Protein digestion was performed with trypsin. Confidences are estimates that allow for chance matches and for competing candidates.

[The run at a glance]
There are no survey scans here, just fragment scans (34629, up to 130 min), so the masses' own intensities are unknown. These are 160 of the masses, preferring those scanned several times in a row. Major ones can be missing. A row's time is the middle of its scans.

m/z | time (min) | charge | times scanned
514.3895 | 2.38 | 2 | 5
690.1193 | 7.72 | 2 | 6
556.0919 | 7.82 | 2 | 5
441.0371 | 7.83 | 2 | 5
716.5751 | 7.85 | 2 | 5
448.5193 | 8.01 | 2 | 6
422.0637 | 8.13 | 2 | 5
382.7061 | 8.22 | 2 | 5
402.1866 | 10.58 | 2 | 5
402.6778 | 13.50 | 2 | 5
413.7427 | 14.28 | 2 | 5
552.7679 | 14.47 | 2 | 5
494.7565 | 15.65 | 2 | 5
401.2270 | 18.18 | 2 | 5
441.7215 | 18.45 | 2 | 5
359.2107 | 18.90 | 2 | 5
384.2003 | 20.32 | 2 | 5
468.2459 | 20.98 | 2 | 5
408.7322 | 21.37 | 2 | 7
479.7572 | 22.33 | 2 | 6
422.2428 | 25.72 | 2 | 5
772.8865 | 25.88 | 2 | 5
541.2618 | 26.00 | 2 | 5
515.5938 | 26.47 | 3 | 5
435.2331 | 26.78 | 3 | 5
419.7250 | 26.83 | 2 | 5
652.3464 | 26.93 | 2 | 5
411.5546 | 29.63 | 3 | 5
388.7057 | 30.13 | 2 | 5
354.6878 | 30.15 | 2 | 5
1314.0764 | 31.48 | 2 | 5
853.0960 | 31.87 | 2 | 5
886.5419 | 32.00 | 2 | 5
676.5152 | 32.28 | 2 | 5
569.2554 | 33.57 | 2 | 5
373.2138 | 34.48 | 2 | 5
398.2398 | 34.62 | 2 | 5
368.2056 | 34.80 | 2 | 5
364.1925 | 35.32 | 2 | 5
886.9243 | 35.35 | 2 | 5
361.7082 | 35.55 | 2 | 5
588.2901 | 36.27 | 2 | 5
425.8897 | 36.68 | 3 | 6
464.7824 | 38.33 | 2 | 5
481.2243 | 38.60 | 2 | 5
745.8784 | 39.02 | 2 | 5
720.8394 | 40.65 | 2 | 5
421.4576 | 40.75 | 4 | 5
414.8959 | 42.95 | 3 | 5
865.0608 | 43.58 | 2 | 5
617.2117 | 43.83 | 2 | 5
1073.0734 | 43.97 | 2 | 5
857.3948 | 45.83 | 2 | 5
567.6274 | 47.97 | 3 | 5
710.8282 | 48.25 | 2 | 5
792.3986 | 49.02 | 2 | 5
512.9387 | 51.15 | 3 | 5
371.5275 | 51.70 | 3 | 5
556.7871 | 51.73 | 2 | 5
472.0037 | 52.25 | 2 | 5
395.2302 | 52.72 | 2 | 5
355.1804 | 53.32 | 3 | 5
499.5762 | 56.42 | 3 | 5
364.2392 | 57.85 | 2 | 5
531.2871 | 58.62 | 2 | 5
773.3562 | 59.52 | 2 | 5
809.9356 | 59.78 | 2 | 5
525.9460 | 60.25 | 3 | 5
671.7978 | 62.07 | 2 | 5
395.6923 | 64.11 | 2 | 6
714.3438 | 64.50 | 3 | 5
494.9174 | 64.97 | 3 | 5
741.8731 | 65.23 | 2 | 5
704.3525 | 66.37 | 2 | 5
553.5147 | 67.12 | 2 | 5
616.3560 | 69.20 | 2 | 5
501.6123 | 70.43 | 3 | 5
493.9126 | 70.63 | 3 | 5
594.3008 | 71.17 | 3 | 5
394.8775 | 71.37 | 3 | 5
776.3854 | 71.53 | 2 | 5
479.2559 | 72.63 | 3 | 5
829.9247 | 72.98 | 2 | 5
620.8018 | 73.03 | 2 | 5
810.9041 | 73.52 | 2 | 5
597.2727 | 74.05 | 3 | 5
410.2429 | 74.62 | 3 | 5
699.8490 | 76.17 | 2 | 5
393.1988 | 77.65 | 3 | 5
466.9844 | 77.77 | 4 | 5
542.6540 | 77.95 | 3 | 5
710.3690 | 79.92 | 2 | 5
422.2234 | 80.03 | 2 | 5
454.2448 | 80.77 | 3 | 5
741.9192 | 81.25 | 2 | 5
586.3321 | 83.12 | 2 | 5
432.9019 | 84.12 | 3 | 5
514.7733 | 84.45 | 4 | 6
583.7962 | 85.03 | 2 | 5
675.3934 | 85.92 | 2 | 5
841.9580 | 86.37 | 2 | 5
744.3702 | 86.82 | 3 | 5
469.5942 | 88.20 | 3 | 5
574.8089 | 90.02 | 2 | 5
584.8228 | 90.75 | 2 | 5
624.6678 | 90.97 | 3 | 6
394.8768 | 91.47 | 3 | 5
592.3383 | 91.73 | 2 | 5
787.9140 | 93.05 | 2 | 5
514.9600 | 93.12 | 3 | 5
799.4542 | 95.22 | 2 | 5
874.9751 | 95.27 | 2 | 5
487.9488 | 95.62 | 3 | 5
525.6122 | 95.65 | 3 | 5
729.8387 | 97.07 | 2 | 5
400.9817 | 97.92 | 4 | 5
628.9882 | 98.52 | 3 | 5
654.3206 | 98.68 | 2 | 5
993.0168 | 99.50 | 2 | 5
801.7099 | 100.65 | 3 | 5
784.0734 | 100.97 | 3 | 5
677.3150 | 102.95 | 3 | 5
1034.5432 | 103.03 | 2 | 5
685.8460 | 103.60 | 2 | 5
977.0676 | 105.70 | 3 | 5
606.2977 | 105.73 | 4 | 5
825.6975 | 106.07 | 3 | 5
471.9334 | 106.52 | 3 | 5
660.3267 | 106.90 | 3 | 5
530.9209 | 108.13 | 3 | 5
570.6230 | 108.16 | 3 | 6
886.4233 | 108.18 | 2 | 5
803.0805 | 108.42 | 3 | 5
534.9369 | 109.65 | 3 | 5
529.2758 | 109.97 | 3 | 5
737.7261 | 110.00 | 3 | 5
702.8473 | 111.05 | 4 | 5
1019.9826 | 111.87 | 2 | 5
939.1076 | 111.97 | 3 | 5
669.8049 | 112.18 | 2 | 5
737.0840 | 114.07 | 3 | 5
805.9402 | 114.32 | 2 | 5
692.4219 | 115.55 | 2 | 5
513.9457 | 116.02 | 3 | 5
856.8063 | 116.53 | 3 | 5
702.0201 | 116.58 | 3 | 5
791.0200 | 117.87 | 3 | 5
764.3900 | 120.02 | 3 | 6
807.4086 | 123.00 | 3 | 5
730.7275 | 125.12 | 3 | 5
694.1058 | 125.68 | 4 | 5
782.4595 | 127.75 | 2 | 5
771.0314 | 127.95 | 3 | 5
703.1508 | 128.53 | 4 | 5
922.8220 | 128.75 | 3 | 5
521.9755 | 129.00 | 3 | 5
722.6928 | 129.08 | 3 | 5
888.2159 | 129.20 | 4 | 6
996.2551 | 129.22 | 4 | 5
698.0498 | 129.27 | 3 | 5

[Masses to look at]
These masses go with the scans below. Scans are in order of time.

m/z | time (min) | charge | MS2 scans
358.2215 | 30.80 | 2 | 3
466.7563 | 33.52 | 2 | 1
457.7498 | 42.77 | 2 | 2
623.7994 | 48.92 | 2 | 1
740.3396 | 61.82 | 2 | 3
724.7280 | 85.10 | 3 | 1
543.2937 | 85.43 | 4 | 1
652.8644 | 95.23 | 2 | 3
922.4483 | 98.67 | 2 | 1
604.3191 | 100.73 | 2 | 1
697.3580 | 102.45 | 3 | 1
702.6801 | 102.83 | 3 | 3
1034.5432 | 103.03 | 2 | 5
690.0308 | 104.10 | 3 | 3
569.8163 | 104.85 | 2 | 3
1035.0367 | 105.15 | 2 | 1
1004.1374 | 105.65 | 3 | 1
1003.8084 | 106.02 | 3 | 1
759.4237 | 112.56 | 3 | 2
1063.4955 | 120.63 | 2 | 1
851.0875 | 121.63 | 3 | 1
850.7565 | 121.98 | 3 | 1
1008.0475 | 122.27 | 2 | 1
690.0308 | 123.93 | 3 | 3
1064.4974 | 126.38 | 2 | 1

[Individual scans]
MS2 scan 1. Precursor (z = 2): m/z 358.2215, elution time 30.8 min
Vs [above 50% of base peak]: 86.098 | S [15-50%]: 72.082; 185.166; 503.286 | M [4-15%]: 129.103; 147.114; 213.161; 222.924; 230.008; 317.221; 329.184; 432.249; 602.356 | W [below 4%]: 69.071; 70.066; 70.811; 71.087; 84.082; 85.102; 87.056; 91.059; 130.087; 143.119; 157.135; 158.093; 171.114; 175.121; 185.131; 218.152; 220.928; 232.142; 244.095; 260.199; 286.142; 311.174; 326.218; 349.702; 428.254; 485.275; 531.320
Fragment ions: y1+ +K = 147.11, y2+ +L = 260.20, y5+ +GDA = 503.29, y6+ +V = 602.36, b2+ +IV = 213.16, y1-H2O+ = 129.10, y1-NH3+ = 130.09, y4-H2O+ = 428.25, y5-H2O+ = 485.28, a2+ = 185.17, int(AL-CO) = 157.14, int(AL) = 185.13, int(GDA) = 244.10, V immonium = 72.08, K-NH3 immonium = 84.08, L/I immonium = 86.10
Assignment: IVGDALK (0.30); or IVGDAIK (0.30); or other (0.40)

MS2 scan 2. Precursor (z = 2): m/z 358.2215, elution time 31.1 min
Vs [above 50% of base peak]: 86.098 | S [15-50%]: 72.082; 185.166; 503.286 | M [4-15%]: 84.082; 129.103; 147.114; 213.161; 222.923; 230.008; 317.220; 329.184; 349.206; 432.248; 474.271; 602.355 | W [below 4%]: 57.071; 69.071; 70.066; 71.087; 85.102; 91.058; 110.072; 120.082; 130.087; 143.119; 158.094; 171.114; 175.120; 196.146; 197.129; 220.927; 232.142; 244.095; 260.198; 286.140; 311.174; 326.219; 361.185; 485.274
Fragment ions: y1+ +K = 147.11, y2+ +L = 260.20, y5+ +GDA = 503.29, y6+ +V = 602.36, b2+ +IV = 213.16, y1-H2O+ = 129.10, y1-NH3+ = 130.09, y5-H2O+ = 485.27, a2+ = 185.17, int(GDA) = 244.10, V immonium = 72.08, K-NH3 immonium = 84.08, L/I immonium = 86.10
Assignment: IVGDALK (0.30); or IVGDAIK (0.30); or other (0.40)

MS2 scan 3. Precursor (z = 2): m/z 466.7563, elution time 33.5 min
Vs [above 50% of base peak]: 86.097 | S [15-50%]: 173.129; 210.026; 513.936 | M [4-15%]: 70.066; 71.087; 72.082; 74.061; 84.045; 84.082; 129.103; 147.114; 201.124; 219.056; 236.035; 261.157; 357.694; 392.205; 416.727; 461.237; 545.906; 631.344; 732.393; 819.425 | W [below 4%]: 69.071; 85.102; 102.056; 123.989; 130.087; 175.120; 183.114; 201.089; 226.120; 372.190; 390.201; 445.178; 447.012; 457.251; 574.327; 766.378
Fragment ions: y1+ +K = 147.11, y2+ +N = 261.16, y3+ +E = 390.20, y4+ +A = 461.24, y5+ +L = 574.33, y6+ +G = 631.34, y7+ +T = 732.39, y8+ +S = 819.43, b2+ +IS = 201.12, y1-H2O+ = 129.10, y1-NH3+ = 130.09, y3-H2O+ = 372.19, y7-H2O++ = 357.69, b2-H2O+ = 183.11, a2+ = 173.13, int(AE) = 201.09, T immonium = 74.06, E-H2O immonium = 84.05, K-NH3 immonium = 84.08, L/I immonium = 86.10, E immonium = 102.06
Assignment: ISTGLAENK (0.99)

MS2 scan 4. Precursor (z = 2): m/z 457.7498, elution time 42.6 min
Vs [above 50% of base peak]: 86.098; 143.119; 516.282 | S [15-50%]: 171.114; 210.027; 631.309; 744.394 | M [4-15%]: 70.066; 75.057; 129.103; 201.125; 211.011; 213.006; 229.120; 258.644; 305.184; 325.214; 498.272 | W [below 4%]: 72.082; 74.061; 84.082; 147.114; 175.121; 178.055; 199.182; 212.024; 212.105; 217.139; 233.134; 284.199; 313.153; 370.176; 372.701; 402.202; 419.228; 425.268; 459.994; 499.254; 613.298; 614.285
Fragment ions: y1+ +K = 147.11, y3+ +TG = 305.18, y4+ +N = 419.23, y5+ +P = 516.28, y5++ = 258.64, y6+ +D = 631.31, y7+ +I = 744.39, y7++ = 372.70, b2+ +GI = 171.11, b3+ +I = 284.20, y1-H2O+ = 129.10, y4-NH3+ = 402.20, y5-H2O+ = 498.27, y5-NH3+ = 499.25, y6-H2O+ = 613.30, y6-NH3+ = 614.29, a2+ = 143.12, int(ID-CO) = 201.13, int(PN) = 212.11, int(ID) = 229.12, int(PNT) = 313.15, int(PNTG) = 370.18, P immonium = 70.07, T immonium = 74.06, K-NH3 immonium = 84.08, L/I immonium = 86.10
Assignment: GIIDPNTGK (0.99)

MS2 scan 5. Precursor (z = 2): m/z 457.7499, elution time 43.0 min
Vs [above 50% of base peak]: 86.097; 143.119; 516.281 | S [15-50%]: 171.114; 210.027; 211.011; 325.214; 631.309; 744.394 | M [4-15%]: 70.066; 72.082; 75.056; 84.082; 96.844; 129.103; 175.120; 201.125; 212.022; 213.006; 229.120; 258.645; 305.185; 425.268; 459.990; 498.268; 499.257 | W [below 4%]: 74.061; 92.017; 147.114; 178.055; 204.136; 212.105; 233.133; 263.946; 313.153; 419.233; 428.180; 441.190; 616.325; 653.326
Same precursor as scan 4 and at about the same time. The peaks in common include that scan's b2+, y1+, y3+, y4+, y5+, y5++, y6+ and y7+.
Fragment ions: y1+ +K = 147.11, y2+ +G = 204.14, y3+ +T = 305.19, y4+ +N = 419.23, y5+ +P = 516.28, y5++ = 258.65, y6+ +D = 631.31, y7+ +I = 744.39, b2+ +GI = 171.11, y1-H2O+ = 129.10, y5-H2O+ = 498.27, y5-NH3+ = 499.26, a2+ = 143.12, int(ID-CO) = 201.13, int(PN) = 212.11, int(ID) = 229.12, int(PNT) = 313.15, int(DPNT) = 428.18, P immonium = 70.07, T immonium = 74.06, K-NH3 immonium = 84.08, L/I immonium = 86.10
Assignment: GIIDPNTGK (0.99)

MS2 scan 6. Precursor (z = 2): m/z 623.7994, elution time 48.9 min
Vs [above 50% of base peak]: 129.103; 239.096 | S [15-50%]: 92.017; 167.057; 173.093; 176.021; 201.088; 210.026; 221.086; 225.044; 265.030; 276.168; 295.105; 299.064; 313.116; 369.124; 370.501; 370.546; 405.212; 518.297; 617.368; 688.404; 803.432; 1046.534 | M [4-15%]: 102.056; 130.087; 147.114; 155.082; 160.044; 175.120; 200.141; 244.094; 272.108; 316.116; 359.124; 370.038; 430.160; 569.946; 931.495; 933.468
Fragment ions: y1+ +R = 175.12, y2+ +T = 276.17, y3+ +E = 405.21, y4+ +I = 518.30, y5+ +V = 617.37, y6+ +A = 688.40, y7+ +D = 803.43, y8+ +Q = 931.50, b2+ +AE = 201.09, b3+ +D = 316.12, a2+ = 173.09, int(DQD) = 359.12, int(DQDA) = 430.16, E immonium = 102.06
Assignment: AEDQDAVIETR (0.99)

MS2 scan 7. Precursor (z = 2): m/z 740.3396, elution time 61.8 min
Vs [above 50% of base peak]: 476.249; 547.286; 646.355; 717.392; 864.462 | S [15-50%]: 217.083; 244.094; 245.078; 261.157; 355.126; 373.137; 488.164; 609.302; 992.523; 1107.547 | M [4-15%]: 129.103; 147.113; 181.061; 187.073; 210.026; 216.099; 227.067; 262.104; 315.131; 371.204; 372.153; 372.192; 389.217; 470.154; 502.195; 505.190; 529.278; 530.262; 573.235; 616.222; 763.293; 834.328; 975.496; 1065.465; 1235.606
Fragment ions: y1+ +K = 147.11, y2+ +N = 261.16, y3+ +Q = 389.22, y4+ +S = 476.25, y5+ +A = 547.29, y6+ +V = 646.36, y7+ +A = 717.39, y8+ +F = 864.46, y9+ +Q = 992.52, y10+ +D = 1107.55, y11+ +Q = 1235.61, b2+ +DE = 245.08, b3+ +Q = 373.14, b4+ +D = 488.16, b5+ +Q = 616.22, b6+ +F = 763.29, b7+ +A = 834.33, y1-H2O+ = 129.10, y3-H2O+ = 371.20, y3-NH3+ = 372.19, y5-H2O+ = 529.28, y5-NH3+ = 530.26, y9-NH3+ = 975.50, y11-H2O++ = 609.30, b2-H2O+ = 227.07, b3-H2O+ = 355.13, b4-H2O+ = 470.15, a2+ = 217.08, int(SQ) = 216.10, int(QD) = 244.09, int(QDQ) = 372.15
Assignment: DEQDQFAVASQNK (0.99)

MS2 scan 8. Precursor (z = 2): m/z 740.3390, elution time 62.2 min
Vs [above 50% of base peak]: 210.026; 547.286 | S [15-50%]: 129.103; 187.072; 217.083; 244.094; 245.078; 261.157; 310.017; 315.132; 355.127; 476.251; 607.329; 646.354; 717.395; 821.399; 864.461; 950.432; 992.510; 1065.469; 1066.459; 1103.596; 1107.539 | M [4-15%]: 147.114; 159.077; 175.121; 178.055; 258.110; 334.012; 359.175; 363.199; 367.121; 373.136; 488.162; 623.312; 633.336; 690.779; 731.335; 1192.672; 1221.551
Same precursor as scan 7 and at about the same time. Recurring here: that scan's y2+, y4+, y5+, y6+, y7+, y8+, y9+ and y10+.
Fragment ions: y1+ +K = 147.11, y2+ +N = 261.16, y4+ +SQ = 476.25, y5+ +A = 547.29, y6+ +V = 646.35, y7+ +A = 717.40, y8+ +F = 864.46, y9+ +Q = 992.51, y10+ +D = 1107.54, b2+ +DE = 245.08, b3+ +Q = 373.14, b4+ +D = 488.16, y1-H2O+ = 129.10, b3-H2O+ = 355.13, a2+ = 217.08, prec-H2O++ = 731.34, int(AS) = 159.08, int(QD) = 244.09, int(EQ) = 258.11
Assignment: DEQDQFAVASQNK (0.99)

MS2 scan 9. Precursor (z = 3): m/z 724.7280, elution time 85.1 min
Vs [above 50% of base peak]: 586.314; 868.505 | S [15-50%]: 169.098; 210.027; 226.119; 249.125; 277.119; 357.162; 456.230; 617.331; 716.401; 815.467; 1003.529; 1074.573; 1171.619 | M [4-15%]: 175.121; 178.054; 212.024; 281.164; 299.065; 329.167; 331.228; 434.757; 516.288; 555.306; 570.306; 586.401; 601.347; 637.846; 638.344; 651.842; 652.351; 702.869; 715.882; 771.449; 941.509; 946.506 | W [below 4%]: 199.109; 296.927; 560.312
Fragment ions: y1+ +R = 175.12, y5+ = 601.35, y7+ +GI = 771.45, y8+ +P = 868.51, y8++ = 434.76, y9++ +Y = 516.29, b8+ = 941.51, b10++ +PT = 570.31, b11++ +Y = 651.84
Assignment: IAERVEKDPTYPGIINAQR isolated at M+2 (0.90)

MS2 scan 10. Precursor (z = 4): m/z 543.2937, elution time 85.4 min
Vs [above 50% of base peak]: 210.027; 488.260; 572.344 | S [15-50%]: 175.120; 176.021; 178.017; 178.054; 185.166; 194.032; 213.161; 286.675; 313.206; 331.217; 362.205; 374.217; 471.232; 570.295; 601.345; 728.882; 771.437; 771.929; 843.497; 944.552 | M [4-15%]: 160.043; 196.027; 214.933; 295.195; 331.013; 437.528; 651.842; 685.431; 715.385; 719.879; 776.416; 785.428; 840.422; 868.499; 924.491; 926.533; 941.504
Fragment ions: y1+ +R = 175.12, y3+ +AQ = 374.22, y4+ +N = 488.26, y5+ +I = 601.35, y7+ +GI = 771.44, y8+ +P = 868.50, b8+ = 941.50, b10++ +PT = 570.30, b11++ +Y = 651.84, b13++ +PG = 728.88, b14++ +I = 785.43, y4-NH3+ = 471.23, b8-NH3+ = 924.49, b13-H2O++ = 719.88, b14-H2O++ = 776.42
Assignment: IAERVEKDPTYPGIINAQR (0.99)

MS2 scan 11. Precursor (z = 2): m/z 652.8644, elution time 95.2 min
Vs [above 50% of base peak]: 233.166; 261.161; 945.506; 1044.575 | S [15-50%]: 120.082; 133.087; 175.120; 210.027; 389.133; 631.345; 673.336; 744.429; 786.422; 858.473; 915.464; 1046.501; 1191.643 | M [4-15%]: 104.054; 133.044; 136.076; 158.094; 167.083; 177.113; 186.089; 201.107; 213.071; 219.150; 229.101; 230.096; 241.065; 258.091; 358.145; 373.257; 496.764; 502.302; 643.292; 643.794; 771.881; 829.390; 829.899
Fragment ions: y1+ +R = 175.12, y3+ +VV = 373.26, y4+ +E = 502.30, y5+ +E = 631.35, y6+ +I = 744.43, y7+ +N = 858.47, y8+ +S = 945.51, y9+ +V = 1044.58, y10+ +F = 1191.64, b2+ +IF = 261.16, y1-NH3+ = 158.09, a2+ = 233.17, F immonium = 120.08
Assignment: IFVSNIEEVVR (0.99)
Likely co-fragmented peptide: C(cam)PMELSTYFR (2+), giving b2+ = 258.09, b3+ = 389.13, y5+ = 673.34, y6+ = 786.42, y7+ = 915.46, y8+ = 1046.50

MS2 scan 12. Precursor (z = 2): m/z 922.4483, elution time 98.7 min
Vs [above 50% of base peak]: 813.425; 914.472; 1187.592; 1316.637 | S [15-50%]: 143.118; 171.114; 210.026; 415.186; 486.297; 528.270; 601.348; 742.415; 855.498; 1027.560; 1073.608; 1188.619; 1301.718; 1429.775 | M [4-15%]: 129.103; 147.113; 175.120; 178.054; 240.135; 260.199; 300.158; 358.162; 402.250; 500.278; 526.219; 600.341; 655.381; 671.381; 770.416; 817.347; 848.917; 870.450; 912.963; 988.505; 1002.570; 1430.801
Fragment ions: y1+ +R = 175.12, y4+ +GVA = 402.25, y6+ +QA = 601.35, y8+ +PD = 813.43, y9+ +T = 914.47, y10+ +I = 1027.56, y11+ +C(cam) = 1187.59, y12+ +E = 1316.64, b2+ +GI = 171.11, b3+ +E = 300.16, b4+ +D = 415.19, b5+ +I = 528.27, b7+ +EC(cam) = 817.35, a2+ = 143.12, a5+ = 500.28, int(IED) = 358.16
Assignment: GIEDIEC(cam)ITPDQAGVAR (0.99)
Likely co-fragmented peptide: VADQKLDAFIAANPELK (2+), giving y1+ = 147.11, y2+ = 260.20, y4+ = 486.30, y5+ = 600.34, b6+ = 655.38, y6+ = 671.38, y7+ = 742.42, b7+ = 770.42, y8+ = 855.50, y9+ = 1002.57, y10+ = 1073.61, y12+ = 1301.72

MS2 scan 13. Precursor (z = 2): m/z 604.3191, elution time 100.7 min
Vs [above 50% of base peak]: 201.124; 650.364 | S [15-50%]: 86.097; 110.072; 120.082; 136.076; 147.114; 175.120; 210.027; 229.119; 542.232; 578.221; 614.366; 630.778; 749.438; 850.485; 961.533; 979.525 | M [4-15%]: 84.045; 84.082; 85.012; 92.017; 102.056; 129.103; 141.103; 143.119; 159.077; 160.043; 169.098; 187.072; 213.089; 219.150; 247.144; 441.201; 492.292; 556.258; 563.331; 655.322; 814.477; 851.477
Fragment ions: y1+ +R = 175.12, y4+ +FGL = 492.29, y5+ +A = 563.33, y6+ +S = 650.36, y7+ +V = 749.44, y8+ +T = 850.49, y9+ +E = 979.53, b2+ +DI = 229.12, b4-H2O+ = 441.20, a2+ = 201.12, int(SA) = 159.08, E-H2O immonium = 84.05, L/I immonium = 86.10, E immonium = 102.06, F immonium = 120.08
Assignment: DIETVSAFGLR (0.99)

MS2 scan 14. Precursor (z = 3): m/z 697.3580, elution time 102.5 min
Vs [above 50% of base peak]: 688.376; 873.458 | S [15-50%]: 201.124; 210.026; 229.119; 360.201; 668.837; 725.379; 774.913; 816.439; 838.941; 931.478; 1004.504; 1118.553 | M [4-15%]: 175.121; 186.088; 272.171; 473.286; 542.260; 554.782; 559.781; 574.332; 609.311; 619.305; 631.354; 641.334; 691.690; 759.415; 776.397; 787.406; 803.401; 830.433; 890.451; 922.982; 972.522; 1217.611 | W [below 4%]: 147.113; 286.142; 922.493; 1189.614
Fragment ions: y1+ +R = 175.12, y4+ +GAG = 360.20, y5+ +L = 473.29, y6+ +T = 574.33, y7+ +G = 631.35, y8+ +G = 688.38, y9+ +A = 759.42, y10+ +G = 816.44, y11+ +G = 873.46, y12+ +V = 972.52, y14++ +E(na)N = 619.31, y15++ +V = 668.84, y16++ +I = 725.38, y17++ +V = 774.91, y18++ +Q = 838.94, y20++ +GQ = 931.48, b2+ +DL = 229.12, b3+ +G = 286.14, b5+ +QQ = 542.26, b6+ +V = 641.33, b9+ +IVE(na) = 1004.50, b10+ +N = 1118.55, b11+ +V = 1217.61, y18-NH3++ = 830.43, a2+ = 201.12, prec-NH3+++ = 691.69, int(GQ) = 186.09
Assignment: DLGQQVIVENVGGAGGTLGAGR plus a sodium ion in place of a proton (+21.982 Da), site not determined (0.90)

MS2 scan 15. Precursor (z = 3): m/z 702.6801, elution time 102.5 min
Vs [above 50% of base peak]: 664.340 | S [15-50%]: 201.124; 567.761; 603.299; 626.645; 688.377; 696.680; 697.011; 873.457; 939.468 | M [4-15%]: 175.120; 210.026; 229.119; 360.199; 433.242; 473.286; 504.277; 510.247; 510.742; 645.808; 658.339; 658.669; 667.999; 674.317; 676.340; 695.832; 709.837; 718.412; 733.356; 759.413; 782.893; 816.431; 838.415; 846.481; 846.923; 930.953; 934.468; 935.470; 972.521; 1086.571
Against scan 14, the neutral mass is about 15.97 Da heavier. Recurring here: that scan's y1+, y4+, y5+, y8+, y9+, y10+, y11+ and y12+. Moved by the same mass, divided by the ion's charge: that scan's y16++ to 733.36, y17++ to 782.89, y18++ to 846.92, y20++ to 939.47.
Fragment ions: y1+ +R = 175.12, y4+ +GAG = 360.20, y5+ +L = 473.29, y8+ +GGT = 688.38, y9+ +A = 759.41, y10+ +G = 816.43, y11+ +G = 873.46, y12+ +V = 972.52, y13+ +N = 1086.57, y16++ +IVE(ca) = 733.36, y17++ +V = 782.89, y18++ +Q = 846.92, y20++ +GQ = 939.47, y20+++ = 626.65, y21+++ +L = 664.34, b2+ +DL = 229.12, y18-NH3++ = 838.42, y20-NH3++ = 930.95, a2+ = 201.12, prec-H2O+++ = 696.68, prec-NH3+++ = 697.01
Assignment: DLGQQVIVENVGGAGGTLGAGR plus a calcium ion in place of two protons (+37.947 Da), site not determined (0.90)

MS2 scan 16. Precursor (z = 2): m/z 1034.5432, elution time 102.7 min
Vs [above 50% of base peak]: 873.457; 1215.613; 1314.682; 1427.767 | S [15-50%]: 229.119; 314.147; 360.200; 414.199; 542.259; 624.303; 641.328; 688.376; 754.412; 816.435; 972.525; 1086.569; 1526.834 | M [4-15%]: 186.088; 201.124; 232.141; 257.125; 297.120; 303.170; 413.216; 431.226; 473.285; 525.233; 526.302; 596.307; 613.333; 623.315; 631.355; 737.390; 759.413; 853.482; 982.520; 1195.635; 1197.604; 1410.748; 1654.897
Relative to scan 14, this peptide measures about 21.98 Da lighter. The peaks in common include scan 14's y4+, y5+, y7+, y8+, y9+, y10+, y11+ and y12+. Shifted by that mass: that scan's b9+ to 982.52, b11+ to 1195.64.
Fragment ions: y2+ +GR = 232.14, y4+ +GA = 360.20, y5+ +L = 473.29, y7+ +GT = 631.36, y8+ +G = 688.38, y9+ +A = 759.41, y10+ +G = 816.44, y11+ +G = 873.46, y12+ +V = 972.53, y13+ +N = 1086.57, y14+ +E = 1215.61, y15+ +V = 1314.68, y16+ +I = 1427.77, y17+ +V = 1526.83, y18+ +Q = 1654.90, b2+ +DL = 229.12, b4+ +GQ = 414.20, b5+ +Q = 542.26, b6+ +V = 641.33, b7+ +I = 754.41, b8+ +V = 853.48, b9+ +E = 982.52, b11+ +NV = 1195.64, y14-H2O+ = 1197.60, y16-NH3+ = 1410.75, b5-NH3+ = 525.23, b6-H2O+ = 623.32, b6-NH3+ = 624.30, b7-NH3+ = 737.39, a2+ = 201.12, a6+ = 613.33, int(GQ) = 186.09, int(QQ) = 257.13, int(GQQ) = 314.15, int(GQQV) = 413.22
Assignment: DLGQQVIVENVGGAGGTLGAGR (0.99)

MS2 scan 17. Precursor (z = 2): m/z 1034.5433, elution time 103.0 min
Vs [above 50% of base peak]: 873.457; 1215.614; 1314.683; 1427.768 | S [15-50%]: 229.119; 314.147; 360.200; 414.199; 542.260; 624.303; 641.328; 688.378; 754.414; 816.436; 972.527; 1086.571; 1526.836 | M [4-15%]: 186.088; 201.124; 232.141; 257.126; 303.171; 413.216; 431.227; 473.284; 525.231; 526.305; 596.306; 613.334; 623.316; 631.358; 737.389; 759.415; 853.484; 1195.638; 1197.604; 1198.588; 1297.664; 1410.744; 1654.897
The same precursor as scan 16 and at about the same time. Recurring here: that scan's y11+, y12+, y13+, y14+, y15+, y16+, y17+ and y18+.
Fragment ions: y2+ +GR = 232.14, y4+ +GA = 360.20, y5+ +L = 473.28, y7+ +GT = 631.36, y8+ +G = 688.38, y9+ +A = 759.42, y10+ +G = 816.44, y11+ +G = 873.46, y12+ +V = 972.53, y13+ +N = 1086.57, y14+ +E = 1215.61, y15+ +V = 1314.68, y16+ +I = 1427.77, y17+ +V = 1526.84, y18+ +Q = 1654.90, b2+ +DL = 229.12, b4+ +GQ = 414.20, b5+ +Q = 542.26, b6+ +V = 641.33, b7+ +I = 754.41, b8+ +V = 853.48, b11+ +ENV = 1195.64, y14-H2O+ = 1197.60, y14-NH3+ = 1198.59, y15-NH3+ = 1297.66, y16-NH3+ = 1410.74, b5-NH3+ = 525.23, b6-H2O+ = 623.32, b6-NH3+ = 624.30, b7-NH3+ = 737.39, a2+ = 201.12, a6+ = 613.33, int(GQ) = 186.09, int(QQ) = 257.13, int(GQQ) = 314.15, int(GQQV) = 413.22
Assignment: DLGQQVIVENVGGAGGTLGAGR (0.99)

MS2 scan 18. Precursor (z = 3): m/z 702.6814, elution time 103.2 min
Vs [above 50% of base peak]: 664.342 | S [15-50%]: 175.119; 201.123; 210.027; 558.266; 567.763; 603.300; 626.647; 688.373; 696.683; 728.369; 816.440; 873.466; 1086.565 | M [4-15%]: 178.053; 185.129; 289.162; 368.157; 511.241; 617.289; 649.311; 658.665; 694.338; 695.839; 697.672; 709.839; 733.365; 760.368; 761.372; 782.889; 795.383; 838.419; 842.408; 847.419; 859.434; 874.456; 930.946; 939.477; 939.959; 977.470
Fragment ions: y1+ +R = 175.12, y8+ = 688.37, y10+ +GA = 816.44, y11+ +G = 873.47, y13+ +NV = 1086.57, y16++ +IVE(ca) = 733.37, y17++ +V = 782.89, y20++ +GQQ = 939.48, y20+++ = 626.65, y21+++ +L = 664.34, y18-NH3++ = 838.42, y20-NH3++ = 930.95, a2+ = 201.12, prec-H2O+++ = 696.68
Assignment: DLGQQVIVENVGGAGGTLGAGR plus a calcium ion in place of two protons (+37.947 Da), site not determined (0.40); or other (0.60)

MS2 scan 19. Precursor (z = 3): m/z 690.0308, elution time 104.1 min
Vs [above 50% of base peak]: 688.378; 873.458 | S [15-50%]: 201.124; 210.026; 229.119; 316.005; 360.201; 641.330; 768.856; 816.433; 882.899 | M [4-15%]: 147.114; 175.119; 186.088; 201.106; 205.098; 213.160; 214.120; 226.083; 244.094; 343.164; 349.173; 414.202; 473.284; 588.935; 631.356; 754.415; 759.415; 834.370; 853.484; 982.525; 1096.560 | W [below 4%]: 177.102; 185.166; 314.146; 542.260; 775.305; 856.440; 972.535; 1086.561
Same neutral mass as scan 16, at another charge. The peaks in common include that scan's y5+, y7+, y8+, y9+, y10+, y11+, y12+ and y13+.
Fragment ions: y1+ +R = 175.12, y4+ +GAG = 360.20, y5+ +L = 473.28, y7+ +GT = 631.36, y8+ +G = 688.38, y9+ +A = 759.42, y10+ +G = 816.43, y11+ +G = 873.46, y12+ +V = 972.54, y13+ +N = 1086.56, b2+ +DL = 229.12, b4+ +GQ = 414.20, b5+ +Q = 542.26, b6+ +V = 641.33, b7+ +I = 754.42, b8+ +V = 853.48, b9+ +E = 982.53, b10+ +N = 1096.56, y11-NH3+ = 856.44, a2+ = 201.12, int(VI-CO) = 185.17, int(GQ) = 186.09, int(VI) = 213.16, int(NV) = 214.12, int(EN-H2O) = 226.08, int(EN) = 244.09, int(GQQ) = 314.15, int(VEN) = 343.16
Assignment: DLGQQVIVENVGGAGGTLGAGR (0.99)

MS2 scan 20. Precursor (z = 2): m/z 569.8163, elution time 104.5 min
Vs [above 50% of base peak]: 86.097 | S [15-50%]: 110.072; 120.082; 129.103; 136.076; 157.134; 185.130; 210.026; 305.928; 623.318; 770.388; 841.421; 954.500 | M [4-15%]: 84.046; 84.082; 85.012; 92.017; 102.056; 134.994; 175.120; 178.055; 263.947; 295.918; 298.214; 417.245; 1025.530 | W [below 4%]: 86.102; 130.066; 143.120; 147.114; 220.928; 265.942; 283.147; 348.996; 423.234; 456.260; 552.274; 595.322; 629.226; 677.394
Fragment ions: y1+ +R = 175.12, y3+ +FT = 423.23, y4+ +E = 552.27, y5+ +A = 623.32, y6+ +F = 770.39, y7+ +A = 841.42, y8+ +L = 954.50, y9+ +A = 1025.53, b2+ +LA = 185.13, b3+ +L = 298.21, a2+ = 157.13, E-H2O immonium = 84.05, L/I immonium = 86.10, E immonium = 102.06, F immonium = 120.08
Assignment: LALAFAEFTR (0.99)

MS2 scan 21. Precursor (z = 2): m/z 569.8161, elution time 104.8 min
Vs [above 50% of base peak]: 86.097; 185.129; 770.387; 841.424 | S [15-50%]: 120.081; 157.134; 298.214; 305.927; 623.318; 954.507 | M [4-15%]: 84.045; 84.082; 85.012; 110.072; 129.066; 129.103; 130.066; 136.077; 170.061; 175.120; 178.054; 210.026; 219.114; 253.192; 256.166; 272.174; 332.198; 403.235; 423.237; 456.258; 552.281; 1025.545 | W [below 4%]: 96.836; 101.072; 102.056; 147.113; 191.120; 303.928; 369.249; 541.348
Same precursor as scan 20 and at about the same time. Shared peaks include that scan's y1+, y3+, y4+, y5+, y6+, y7+, y8+ and y9+.
Fragment ions: y1+ +R = 175.12, y3+ +FT = 423.24, y4+ +E = 552.28, y5+ +A = 623.32, y6+ +F = 770.39, y7+ +A = 841.42, y8+ +L = 954.51, y9+ +A = 1025.55, b2+ +LA = 185.13, b3+ +L = 298.21, b4+ +A = 369.25, a2+ = 157.13, int(AF-CO) = 191.12, int(AF) = 219.11, int(ALA) = 256.17, int(LAF) = 332.20, int(ALAF) = 403.24, E-H2O immonium = 84.05, L/I immonium = 86.10, E immonium = 102.06, F immonium = 120.08
Assignment: LALAFAEFTR (0.99)

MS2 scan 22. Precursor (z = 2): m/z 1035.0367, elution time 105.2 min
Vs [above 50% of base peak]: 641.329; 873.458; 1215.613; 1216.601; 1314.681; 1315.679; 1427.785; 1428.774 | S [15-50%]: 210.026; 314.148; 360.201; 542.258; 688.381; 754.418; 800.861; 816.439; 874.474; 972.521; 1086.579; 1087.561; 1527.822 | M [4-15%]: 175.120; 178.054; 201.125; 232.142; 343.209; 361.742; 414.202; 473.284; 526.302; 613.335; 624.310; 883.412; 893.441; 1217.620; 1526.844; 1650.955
Compared with scan 17, this peptide measures about 0.99 Da heavier. The peaks in common include scan 17's b7+, y2+, y4+, y5+, y8+, y10+, y11+ and y12+. Shifted by that mass: scan 17's y13+ to 1087.56, y14+ to 1216.60, y15+ to 1315.68, y16+ to 1428.77, y17+ to 1527.82.
Fragment ions: y1+ +R = 175.12, y2+ +G = 232.14, y4+ +GA = 360.20, y5+ +L = 473.28, y8+ +GGT = 688.38, y10+ +GA = 816.44, y11+ +G = 873.46, y12+ +V = 972.52, y13+ +N(deam) = 1087.56, y14+ +E = 1216.60, y15+ +V = 1315.68, y16+ +I = 1428.77, y17+ +V = 1527.82, b4+ = 414.20, b5+ +Q = 542.26, b6+ +V = 641.33, b7+ +I = 754.42, b6-NH3+ = 624.31, a2+ = 201.13, a6+ = 613.34, int(GQQ) = 314.15
Assignment: DLGQQVIVEN(deam)VGGAGGTLGAGR (0.95)

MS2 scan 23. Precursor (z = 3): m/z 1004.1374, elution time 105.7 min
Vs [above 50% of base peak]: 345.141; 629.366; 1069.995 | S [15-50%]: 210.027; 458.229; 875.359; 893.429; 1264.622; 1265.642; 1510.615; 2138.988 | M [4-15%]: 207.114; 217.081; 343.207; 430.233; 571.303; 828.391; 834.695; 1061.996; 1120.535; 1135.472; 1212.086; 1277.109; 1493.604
Fragment ions: y6+ = 629.37, y11+ = 1264.62, y20+ = 2138.99, y20++ = 1070.00, y24++ = 1277.11, b2+ +TD = 217.08, b3+ +Q = 345.14, b4+ +I = 458.23, b5+ +L = 571.30, a4+ = 430.23
Assignment: TDQILN(deam)SVPGADNSGFEPYPYDPEGAKK (0.85); or other (0.15)

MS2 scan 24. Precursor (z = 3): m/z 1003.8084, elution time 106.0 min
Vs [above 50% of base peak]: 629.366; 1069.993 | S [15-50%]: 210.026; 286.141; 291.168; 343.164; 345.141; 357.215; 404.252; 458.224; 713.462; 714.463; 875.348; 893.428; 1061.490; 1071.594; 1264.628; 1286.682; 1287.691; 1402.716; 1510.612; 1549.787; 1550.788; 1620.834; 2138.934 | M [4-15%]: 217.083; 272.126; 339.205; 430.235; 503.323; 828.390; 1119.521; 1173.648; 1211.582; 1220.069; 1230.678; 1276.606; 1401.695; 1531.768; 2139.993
Against scan 23, the neutral mass is about 0.99 Da lighter. The peaks in common include that scan's b2+, b3+, b4+, y6+, y11+ and y20++. Shifted by that mass, divided by the ion's charge: scan 23's y24++ to 1276.61.
Fragment ions: y6+ = 629.37, y11+ = 1264.63, y20+ = 2138.93, y20++ = 1069.99, y21++ +V = 1119.52, y23++ +NS = 1220.07, y24++ +L = 1276.61, b2+ +TD = 217.08, b3+ +Q = 345.14, b4+ +I = 458.22, b12+ = 1211.58, y20-NH3++ = 1061.49
Assignment: TDQILNSVPGADNSGFEPYPYDPEGAKK (0.90)

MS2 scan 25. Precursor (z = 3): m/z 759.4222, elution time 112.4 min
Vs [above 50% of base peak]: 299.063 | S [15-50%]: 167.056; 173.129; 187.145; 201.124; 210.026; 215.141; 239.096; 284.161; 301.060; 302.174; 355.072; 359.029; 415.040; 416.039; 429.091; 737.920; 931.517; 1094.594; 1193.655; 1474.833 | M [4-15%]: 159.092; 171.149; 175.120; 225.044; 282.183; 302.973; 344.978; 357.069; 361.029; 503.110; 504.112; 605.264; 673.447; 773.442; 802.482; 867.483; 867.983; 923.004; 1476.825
Fragment ions: y1+ +R = 175.12, y6+ = 673.45, y7+ +E = 802.48, y8+ +E = 931.52, y9+ +Y = 1094.59, y10+ +V = 1193.66, y13+ +PAL = 1474.83, y13++ = 737.92, y14++ +A = 773.44, y16++ +ST = 867.48, b2+ +SL = 201.12, b3+ +T = 302.17, y17-NH3++ = 923.00, b3-H2O+ = 284.16, a2+ = 173.13, int(PAL) = 282.18, y16++ 13C = 867.98
Assignment: SLTLQSTAPALVYEEGSLIKR (0.99)

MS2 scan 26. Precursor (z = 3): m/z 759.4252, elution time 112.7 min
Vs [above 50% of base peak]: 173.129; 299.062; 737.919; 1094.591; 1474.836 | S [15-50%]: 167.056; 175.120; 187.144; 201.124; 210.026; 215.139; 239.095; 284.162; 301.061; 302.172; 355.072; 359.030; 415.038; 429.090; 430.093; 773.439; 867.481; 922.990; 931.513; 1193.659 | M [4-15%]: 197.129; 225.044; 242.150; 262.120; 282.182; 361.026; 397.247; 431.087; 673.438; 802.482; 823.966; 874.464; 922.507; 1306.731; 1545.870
Same precursor as scan 25 and at about the same time. Recurring here: scan 25's y6+, y7+, y9+, y10+, y13+, y13++, y14++ and y16++.
Fragment ions: y1+ +R = 175.12, y6+ = 673.44, y7+ +E = 802.48, y9+ +YE = 1094.59, y10+ +V = 1193.66, y11+ +L = 1306.73, y13+ +PA = 1474.84, y13++ = 737.92, y14+ +A = 1545.87, y14++ = 773.44, y15++ +T = 823.97, y16++ +S = 867.48, b2+ +SL = 201.12, b3+ +T = 302.17, y17-H2O++ = 922.51, y17-NH3++ = 922.99, b3-H2O+ = 284.16, b4-H2O+ = 397.25, a2+ = 173.13, int(LT-CO) = 187.14, int(LT-H2O) = 197.13, int(LT) = 215.14, int(LQ) = 242.15, int(PAL) = 282.18
Assignment: SLTLQSTAPALVYEEGSLIKR (0.99)

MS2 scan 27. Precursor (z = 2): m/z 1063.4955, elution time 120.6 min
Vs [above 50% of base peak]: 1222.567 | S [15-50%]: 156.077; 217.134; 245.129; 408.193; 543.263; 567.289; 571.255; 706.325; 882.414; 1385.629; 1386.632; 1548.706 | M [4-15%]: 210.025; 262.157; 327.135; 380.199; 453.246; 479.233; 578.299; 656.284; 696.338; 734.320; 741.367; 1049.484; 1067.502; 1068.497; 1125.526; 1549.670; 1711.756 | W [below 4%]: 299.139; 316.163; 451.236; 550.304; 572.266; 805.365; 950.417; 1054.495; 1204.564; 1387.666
Fragment ions: y1+ +H = 156.08, y4+ +PTV = 453.25, y6+ +GG = 567.29, y7+ +E = 696.34, y8+ +W = 882.41, y9+ +W = 1068.50, y10+ +G = 1125.53, y11+ +P = 1222.57, y12+ +Y = 1385.63, y13+ +Y = 1548.71, y14+ +Y = 1711.76, b5+ = 578.30, b6+ +Y = 741.37, y11-H2O+ = 1204.56, a5+ = 550.30, prec-H2O++ = 1054.50, int(PF-CO) = 217.13, int(PF) = 245.13, int(YY-CO) = 299.14, int(YY) = 327.14, int(PFY) = 408.19, int(APFY) = 479.23, int(PFYY) = 571.26, int(PGWWE) = 656.28, int(PFYYY) = 734.32, y12+ 13C = 1386.63
Assignment: VAPFYYYPGWWEGGPTVH (0.99)

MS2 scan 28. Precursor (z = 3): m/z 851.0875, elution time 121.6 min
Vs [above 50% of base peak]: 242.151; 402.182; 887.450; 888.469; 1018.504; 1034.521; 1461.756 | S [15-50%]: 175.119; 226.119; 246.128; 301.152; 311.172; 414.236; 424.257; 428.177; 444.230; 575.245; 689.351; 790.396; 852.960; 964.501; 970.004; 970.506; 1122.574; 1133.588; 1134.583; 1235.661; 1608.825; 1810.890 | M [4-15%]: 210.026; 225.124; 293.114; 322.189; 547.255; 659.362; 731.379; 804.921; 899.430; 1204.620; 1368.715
Fragment ions: y1+ +R = 175.12, y2+ +F = 322.19, y5+ +SHI = 659.36, y8+ +GTF = 964.50, y10+ +SA = 1122.57, y11+ +L = 1235.66, y13+ +PE = 1461.76, y13++ = 731.38, y14+ +F = 1608.83, y14++ = 804.92, y16+ +SD = 1810.89, y18++ +PQ = 1018.50, b2+ +LQ = 242.15, b3+ +C(cam) = 402.18, b2-NH3+ = 225.12, int(PQ) = 226.12, int(PQSD) = 428.18, int(PQSDF) = 575.25
Assignment: LQC(cam)LPQSDFPELSAGTFSHIFR isolated at M+1 (0.99)

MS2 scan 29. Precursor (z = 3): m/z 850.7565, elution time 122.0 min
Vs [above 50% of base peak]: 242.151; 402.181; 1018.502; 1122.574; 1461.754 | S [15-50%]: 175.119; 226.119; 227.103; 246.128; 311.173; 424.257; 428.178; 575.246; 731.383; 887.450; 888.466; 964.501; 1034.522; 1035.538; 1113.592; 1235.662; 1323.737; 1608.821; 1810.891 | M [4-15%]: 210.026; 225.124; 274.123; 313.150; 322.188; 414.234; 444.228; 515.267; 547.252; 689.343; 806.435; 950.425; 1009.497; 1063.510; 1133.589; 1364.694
Fragment ions: y1+ +R = 175.12, y2+ +F = 322.19, y6+ = 806.44, y8+ +GT = 964.50, y9+ +A = 1035.54, y10+ +S = 1122.57, y11+ +L = 1235.66, y12+ +E = 1364.69, y13+ +P = 1461.75, y13++ = 731.38, y14+ +F = 1608.82, y16+ +SD = 1810.89, y18++ +PQ = 1018.50, b2+ +LQ = 242.15, b3+ +C(cam) = 402.18, b4+ +L = 515.27, y18-H2O++ = 1009.50, b2-NH3+ = 225.12, int(PQ) = 226.12, int(PE) = 227.10, int(C(cam)L-CO) = 246.13, int(C(cam)L) = 274.12, int(PQS) = 313.15, int(PQSD) = 428.18, int(PQSDF) = 575.25
Assignment: LQC(cam)LPQSDFPELSAGTFSHIFR (0.99)

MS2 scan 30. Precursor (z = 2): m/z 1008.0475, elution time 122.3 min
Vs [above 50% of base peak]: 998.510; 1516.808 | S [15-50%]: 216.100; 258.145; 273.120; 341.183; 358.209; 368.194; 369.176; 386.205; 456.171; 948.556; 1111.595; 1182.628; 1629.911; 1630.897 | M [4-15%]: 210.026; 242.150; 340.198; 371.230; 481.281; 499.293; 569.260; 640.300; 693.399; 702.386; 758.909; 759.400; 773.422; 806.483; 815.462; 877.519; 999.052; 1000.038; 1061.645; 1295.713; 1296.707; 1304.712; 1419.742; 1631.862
Fragment ions: y7+ = 693.40, y8+ +L = 806.48, y9+ +A = 877.52, y10+ +A = 948.56, y11+ +I = 1061.65, y13+ +QD = 1304.71, y14+ +D = 1419.74, y15+ +P = 1516.81, y15++ = 758.91, y16+ +L = 1629.91, y16++ = 815.46, b2+ +QS = 216.10, b3+ +G = 273.12, b4+ +I = 386.21, b5+ +L = 499.29, y4-NH3+ = 371.23, b4-H2O+ = 368.19, b4-NH3+ = 369.18, b5-H2O+ = 481.28, a4+ = 358.21, prec-H2O++ = 999.05, int(GAL) = 242.15, int(SGI) = 258.15, int(PDQDI) = 569.26, int(PDQDIA) = 640.30
Assignment: QSGILPDQDIAALFASGALK (0.99)

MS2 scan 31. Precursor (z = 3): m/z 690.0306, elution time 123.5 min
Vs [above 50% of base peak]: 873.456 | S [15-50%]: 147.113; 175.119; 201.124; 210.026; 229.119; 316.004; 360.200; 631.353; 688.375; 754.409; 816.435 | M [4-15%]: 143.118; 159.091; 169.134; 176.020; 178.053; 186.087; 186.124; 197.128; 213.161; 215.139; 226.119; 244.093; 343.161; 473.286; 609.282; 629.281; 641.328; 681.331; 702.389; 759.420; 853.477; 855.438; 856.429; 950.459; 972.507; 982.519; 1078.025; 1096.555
Same precursor as scan 19, but 19 min later. Recurring here: scan 19's y1+, y4+, y5+, y7+, y8+, y9+, y10+ and y11+.
Fragment ions: y1+ +R = 175.12, y4+ +GAG = 360.20, y5+ +L = 473.29, y7+ +GT = 631.35, y8+ +G = 688.38, y9+ +A = 759.42, y10+ +G = 816.44, y11+ +G = 873.46, b2+ +DL = 229.12, b6+ = 641.33, b7+ +I = 754.41, b8+ +V = 853.48, b9+ +E = 982.52, b10+ +N = 1096.56, y11-H2O+ = 855.44, y11-NH3+ = 856.43, a2+ = 201.12, int(GQ) = 186.09, int(TL-H2O) = 197.13, int(VI) = 213.16, int(TL) = 215.14, int(EN) = 244.09, int(VEN) = 343.16
Assignment: DLGQQVIVENVGGAGGTLGAGR (0.99)

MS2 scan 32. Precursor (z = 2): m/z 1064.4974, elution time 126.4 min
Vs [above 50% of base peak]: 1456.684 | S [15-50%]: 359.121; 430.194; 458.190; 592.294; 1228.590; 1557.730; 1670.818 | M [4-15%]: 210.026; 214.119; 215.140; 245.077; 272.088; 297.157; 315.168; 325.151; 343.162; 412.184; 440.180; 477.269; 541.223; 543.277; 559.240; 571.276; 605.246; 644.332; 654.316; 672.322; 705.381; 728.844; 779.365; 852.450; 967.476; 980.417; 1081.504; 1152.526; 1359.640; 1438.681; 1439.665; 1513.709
Fragment ions: y5+ = 477.27, y6+ +D = 592.29, y7+ +I = 705.38, y8+ +F = 852.45, y9+ +D = 967.48, y11+ +FN = 1228.59, y12+ +M = 1359.64, y13+ +P = 1456.68, y13++ = 728.84, y14+ +T = 1557.73, y14++ = 779.37, y15+ +I = 1670.82, b2+ +DE = 245.08, b4+ +GG = 359.12, b5+ +V = 458.19, b6+ +I = 571.28, b7+ +T = 672.32, y13-H2O+ = 1438.68, y13-NH3+ = 1439.67, b5-H2O+ = 440.18, b7-H2O+ = 654.32, a5+ = 430.19, a6+ = 543.28, a7+ = 644.33, int(GGV) = 214.12, int(IT) = 215.14, int(EGGV) = 343.16
Assignment: DEGGVITPMFNDFIDATSAK (0.99)

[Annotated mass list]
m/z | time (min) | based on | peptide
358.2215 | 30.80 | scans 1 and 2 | IVGDALK (only a guess)
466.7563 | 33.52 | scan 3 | ISTGLAENK
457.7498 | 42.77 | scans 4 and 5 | GIIDPNTGK
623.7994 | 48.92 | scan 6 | AEDQDAVIETR
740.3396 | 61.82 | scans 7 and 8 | DEQDQFAVASQNK
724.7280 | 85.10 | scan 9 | IAERVEKDPTYPGIINAQR isolated at M+2
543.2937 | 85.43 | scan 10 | IAERVEKDPTYPGIINAQR
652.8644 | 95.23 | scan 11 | IFVSNIEEVVR
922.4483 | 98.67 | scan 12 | GIEDIEC(cam)ITPDQAGVAR
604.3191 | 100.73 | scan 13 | DIETVSAFGLR
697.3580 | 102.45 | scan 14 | DLGQQVIVENVGGAGGTLGAGR plus a sodium ion in place of a proton (+21.982 Da), site not determined
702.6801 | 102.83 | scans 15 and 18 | DLGQQVIVENVGGAGGTLGAGR with a calcium ion in place of two protons (+37.947 Da) (unlocalised)
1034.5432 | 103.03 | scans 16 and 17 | DLGQQVIVENVGGAGGTLGAGR
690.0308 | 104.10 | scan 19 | DLGQQVIVENVGGAGGTLGAGR
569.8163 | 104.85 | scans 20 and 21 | LALAFAEFTR
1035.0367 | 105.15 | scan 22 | DLGQQVIVEN(deam)VGGAGGTLGAGR
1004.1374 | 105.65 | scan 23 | TDQILN(deam)SVPGADNSGFEPYPYDPEGAKK
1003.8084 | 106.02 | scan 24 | TDQILNSVPGADNSGFEPYPYDPEGAKK
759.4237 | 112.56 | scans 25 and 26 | SLTLQSTAPALVYEEGSLIKR
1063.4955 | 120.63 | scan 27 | VAPFYYYPGWWEGGPTVH
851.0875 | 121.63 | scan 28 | LQC(cam)LPQSDFPELSAGTFSHIFR isolated at M+1
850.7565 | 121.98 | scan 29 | LQC(cam)LPQSDFPELSAGTFSHIFR
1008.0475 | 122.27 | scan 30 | QSGILPDQDIAALFASGALK
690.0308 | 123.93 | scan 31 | DLGQQVIVENVGGAGGTLGAGR
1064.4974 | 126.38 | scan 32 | DEGGVITPMFNDFIDATSAK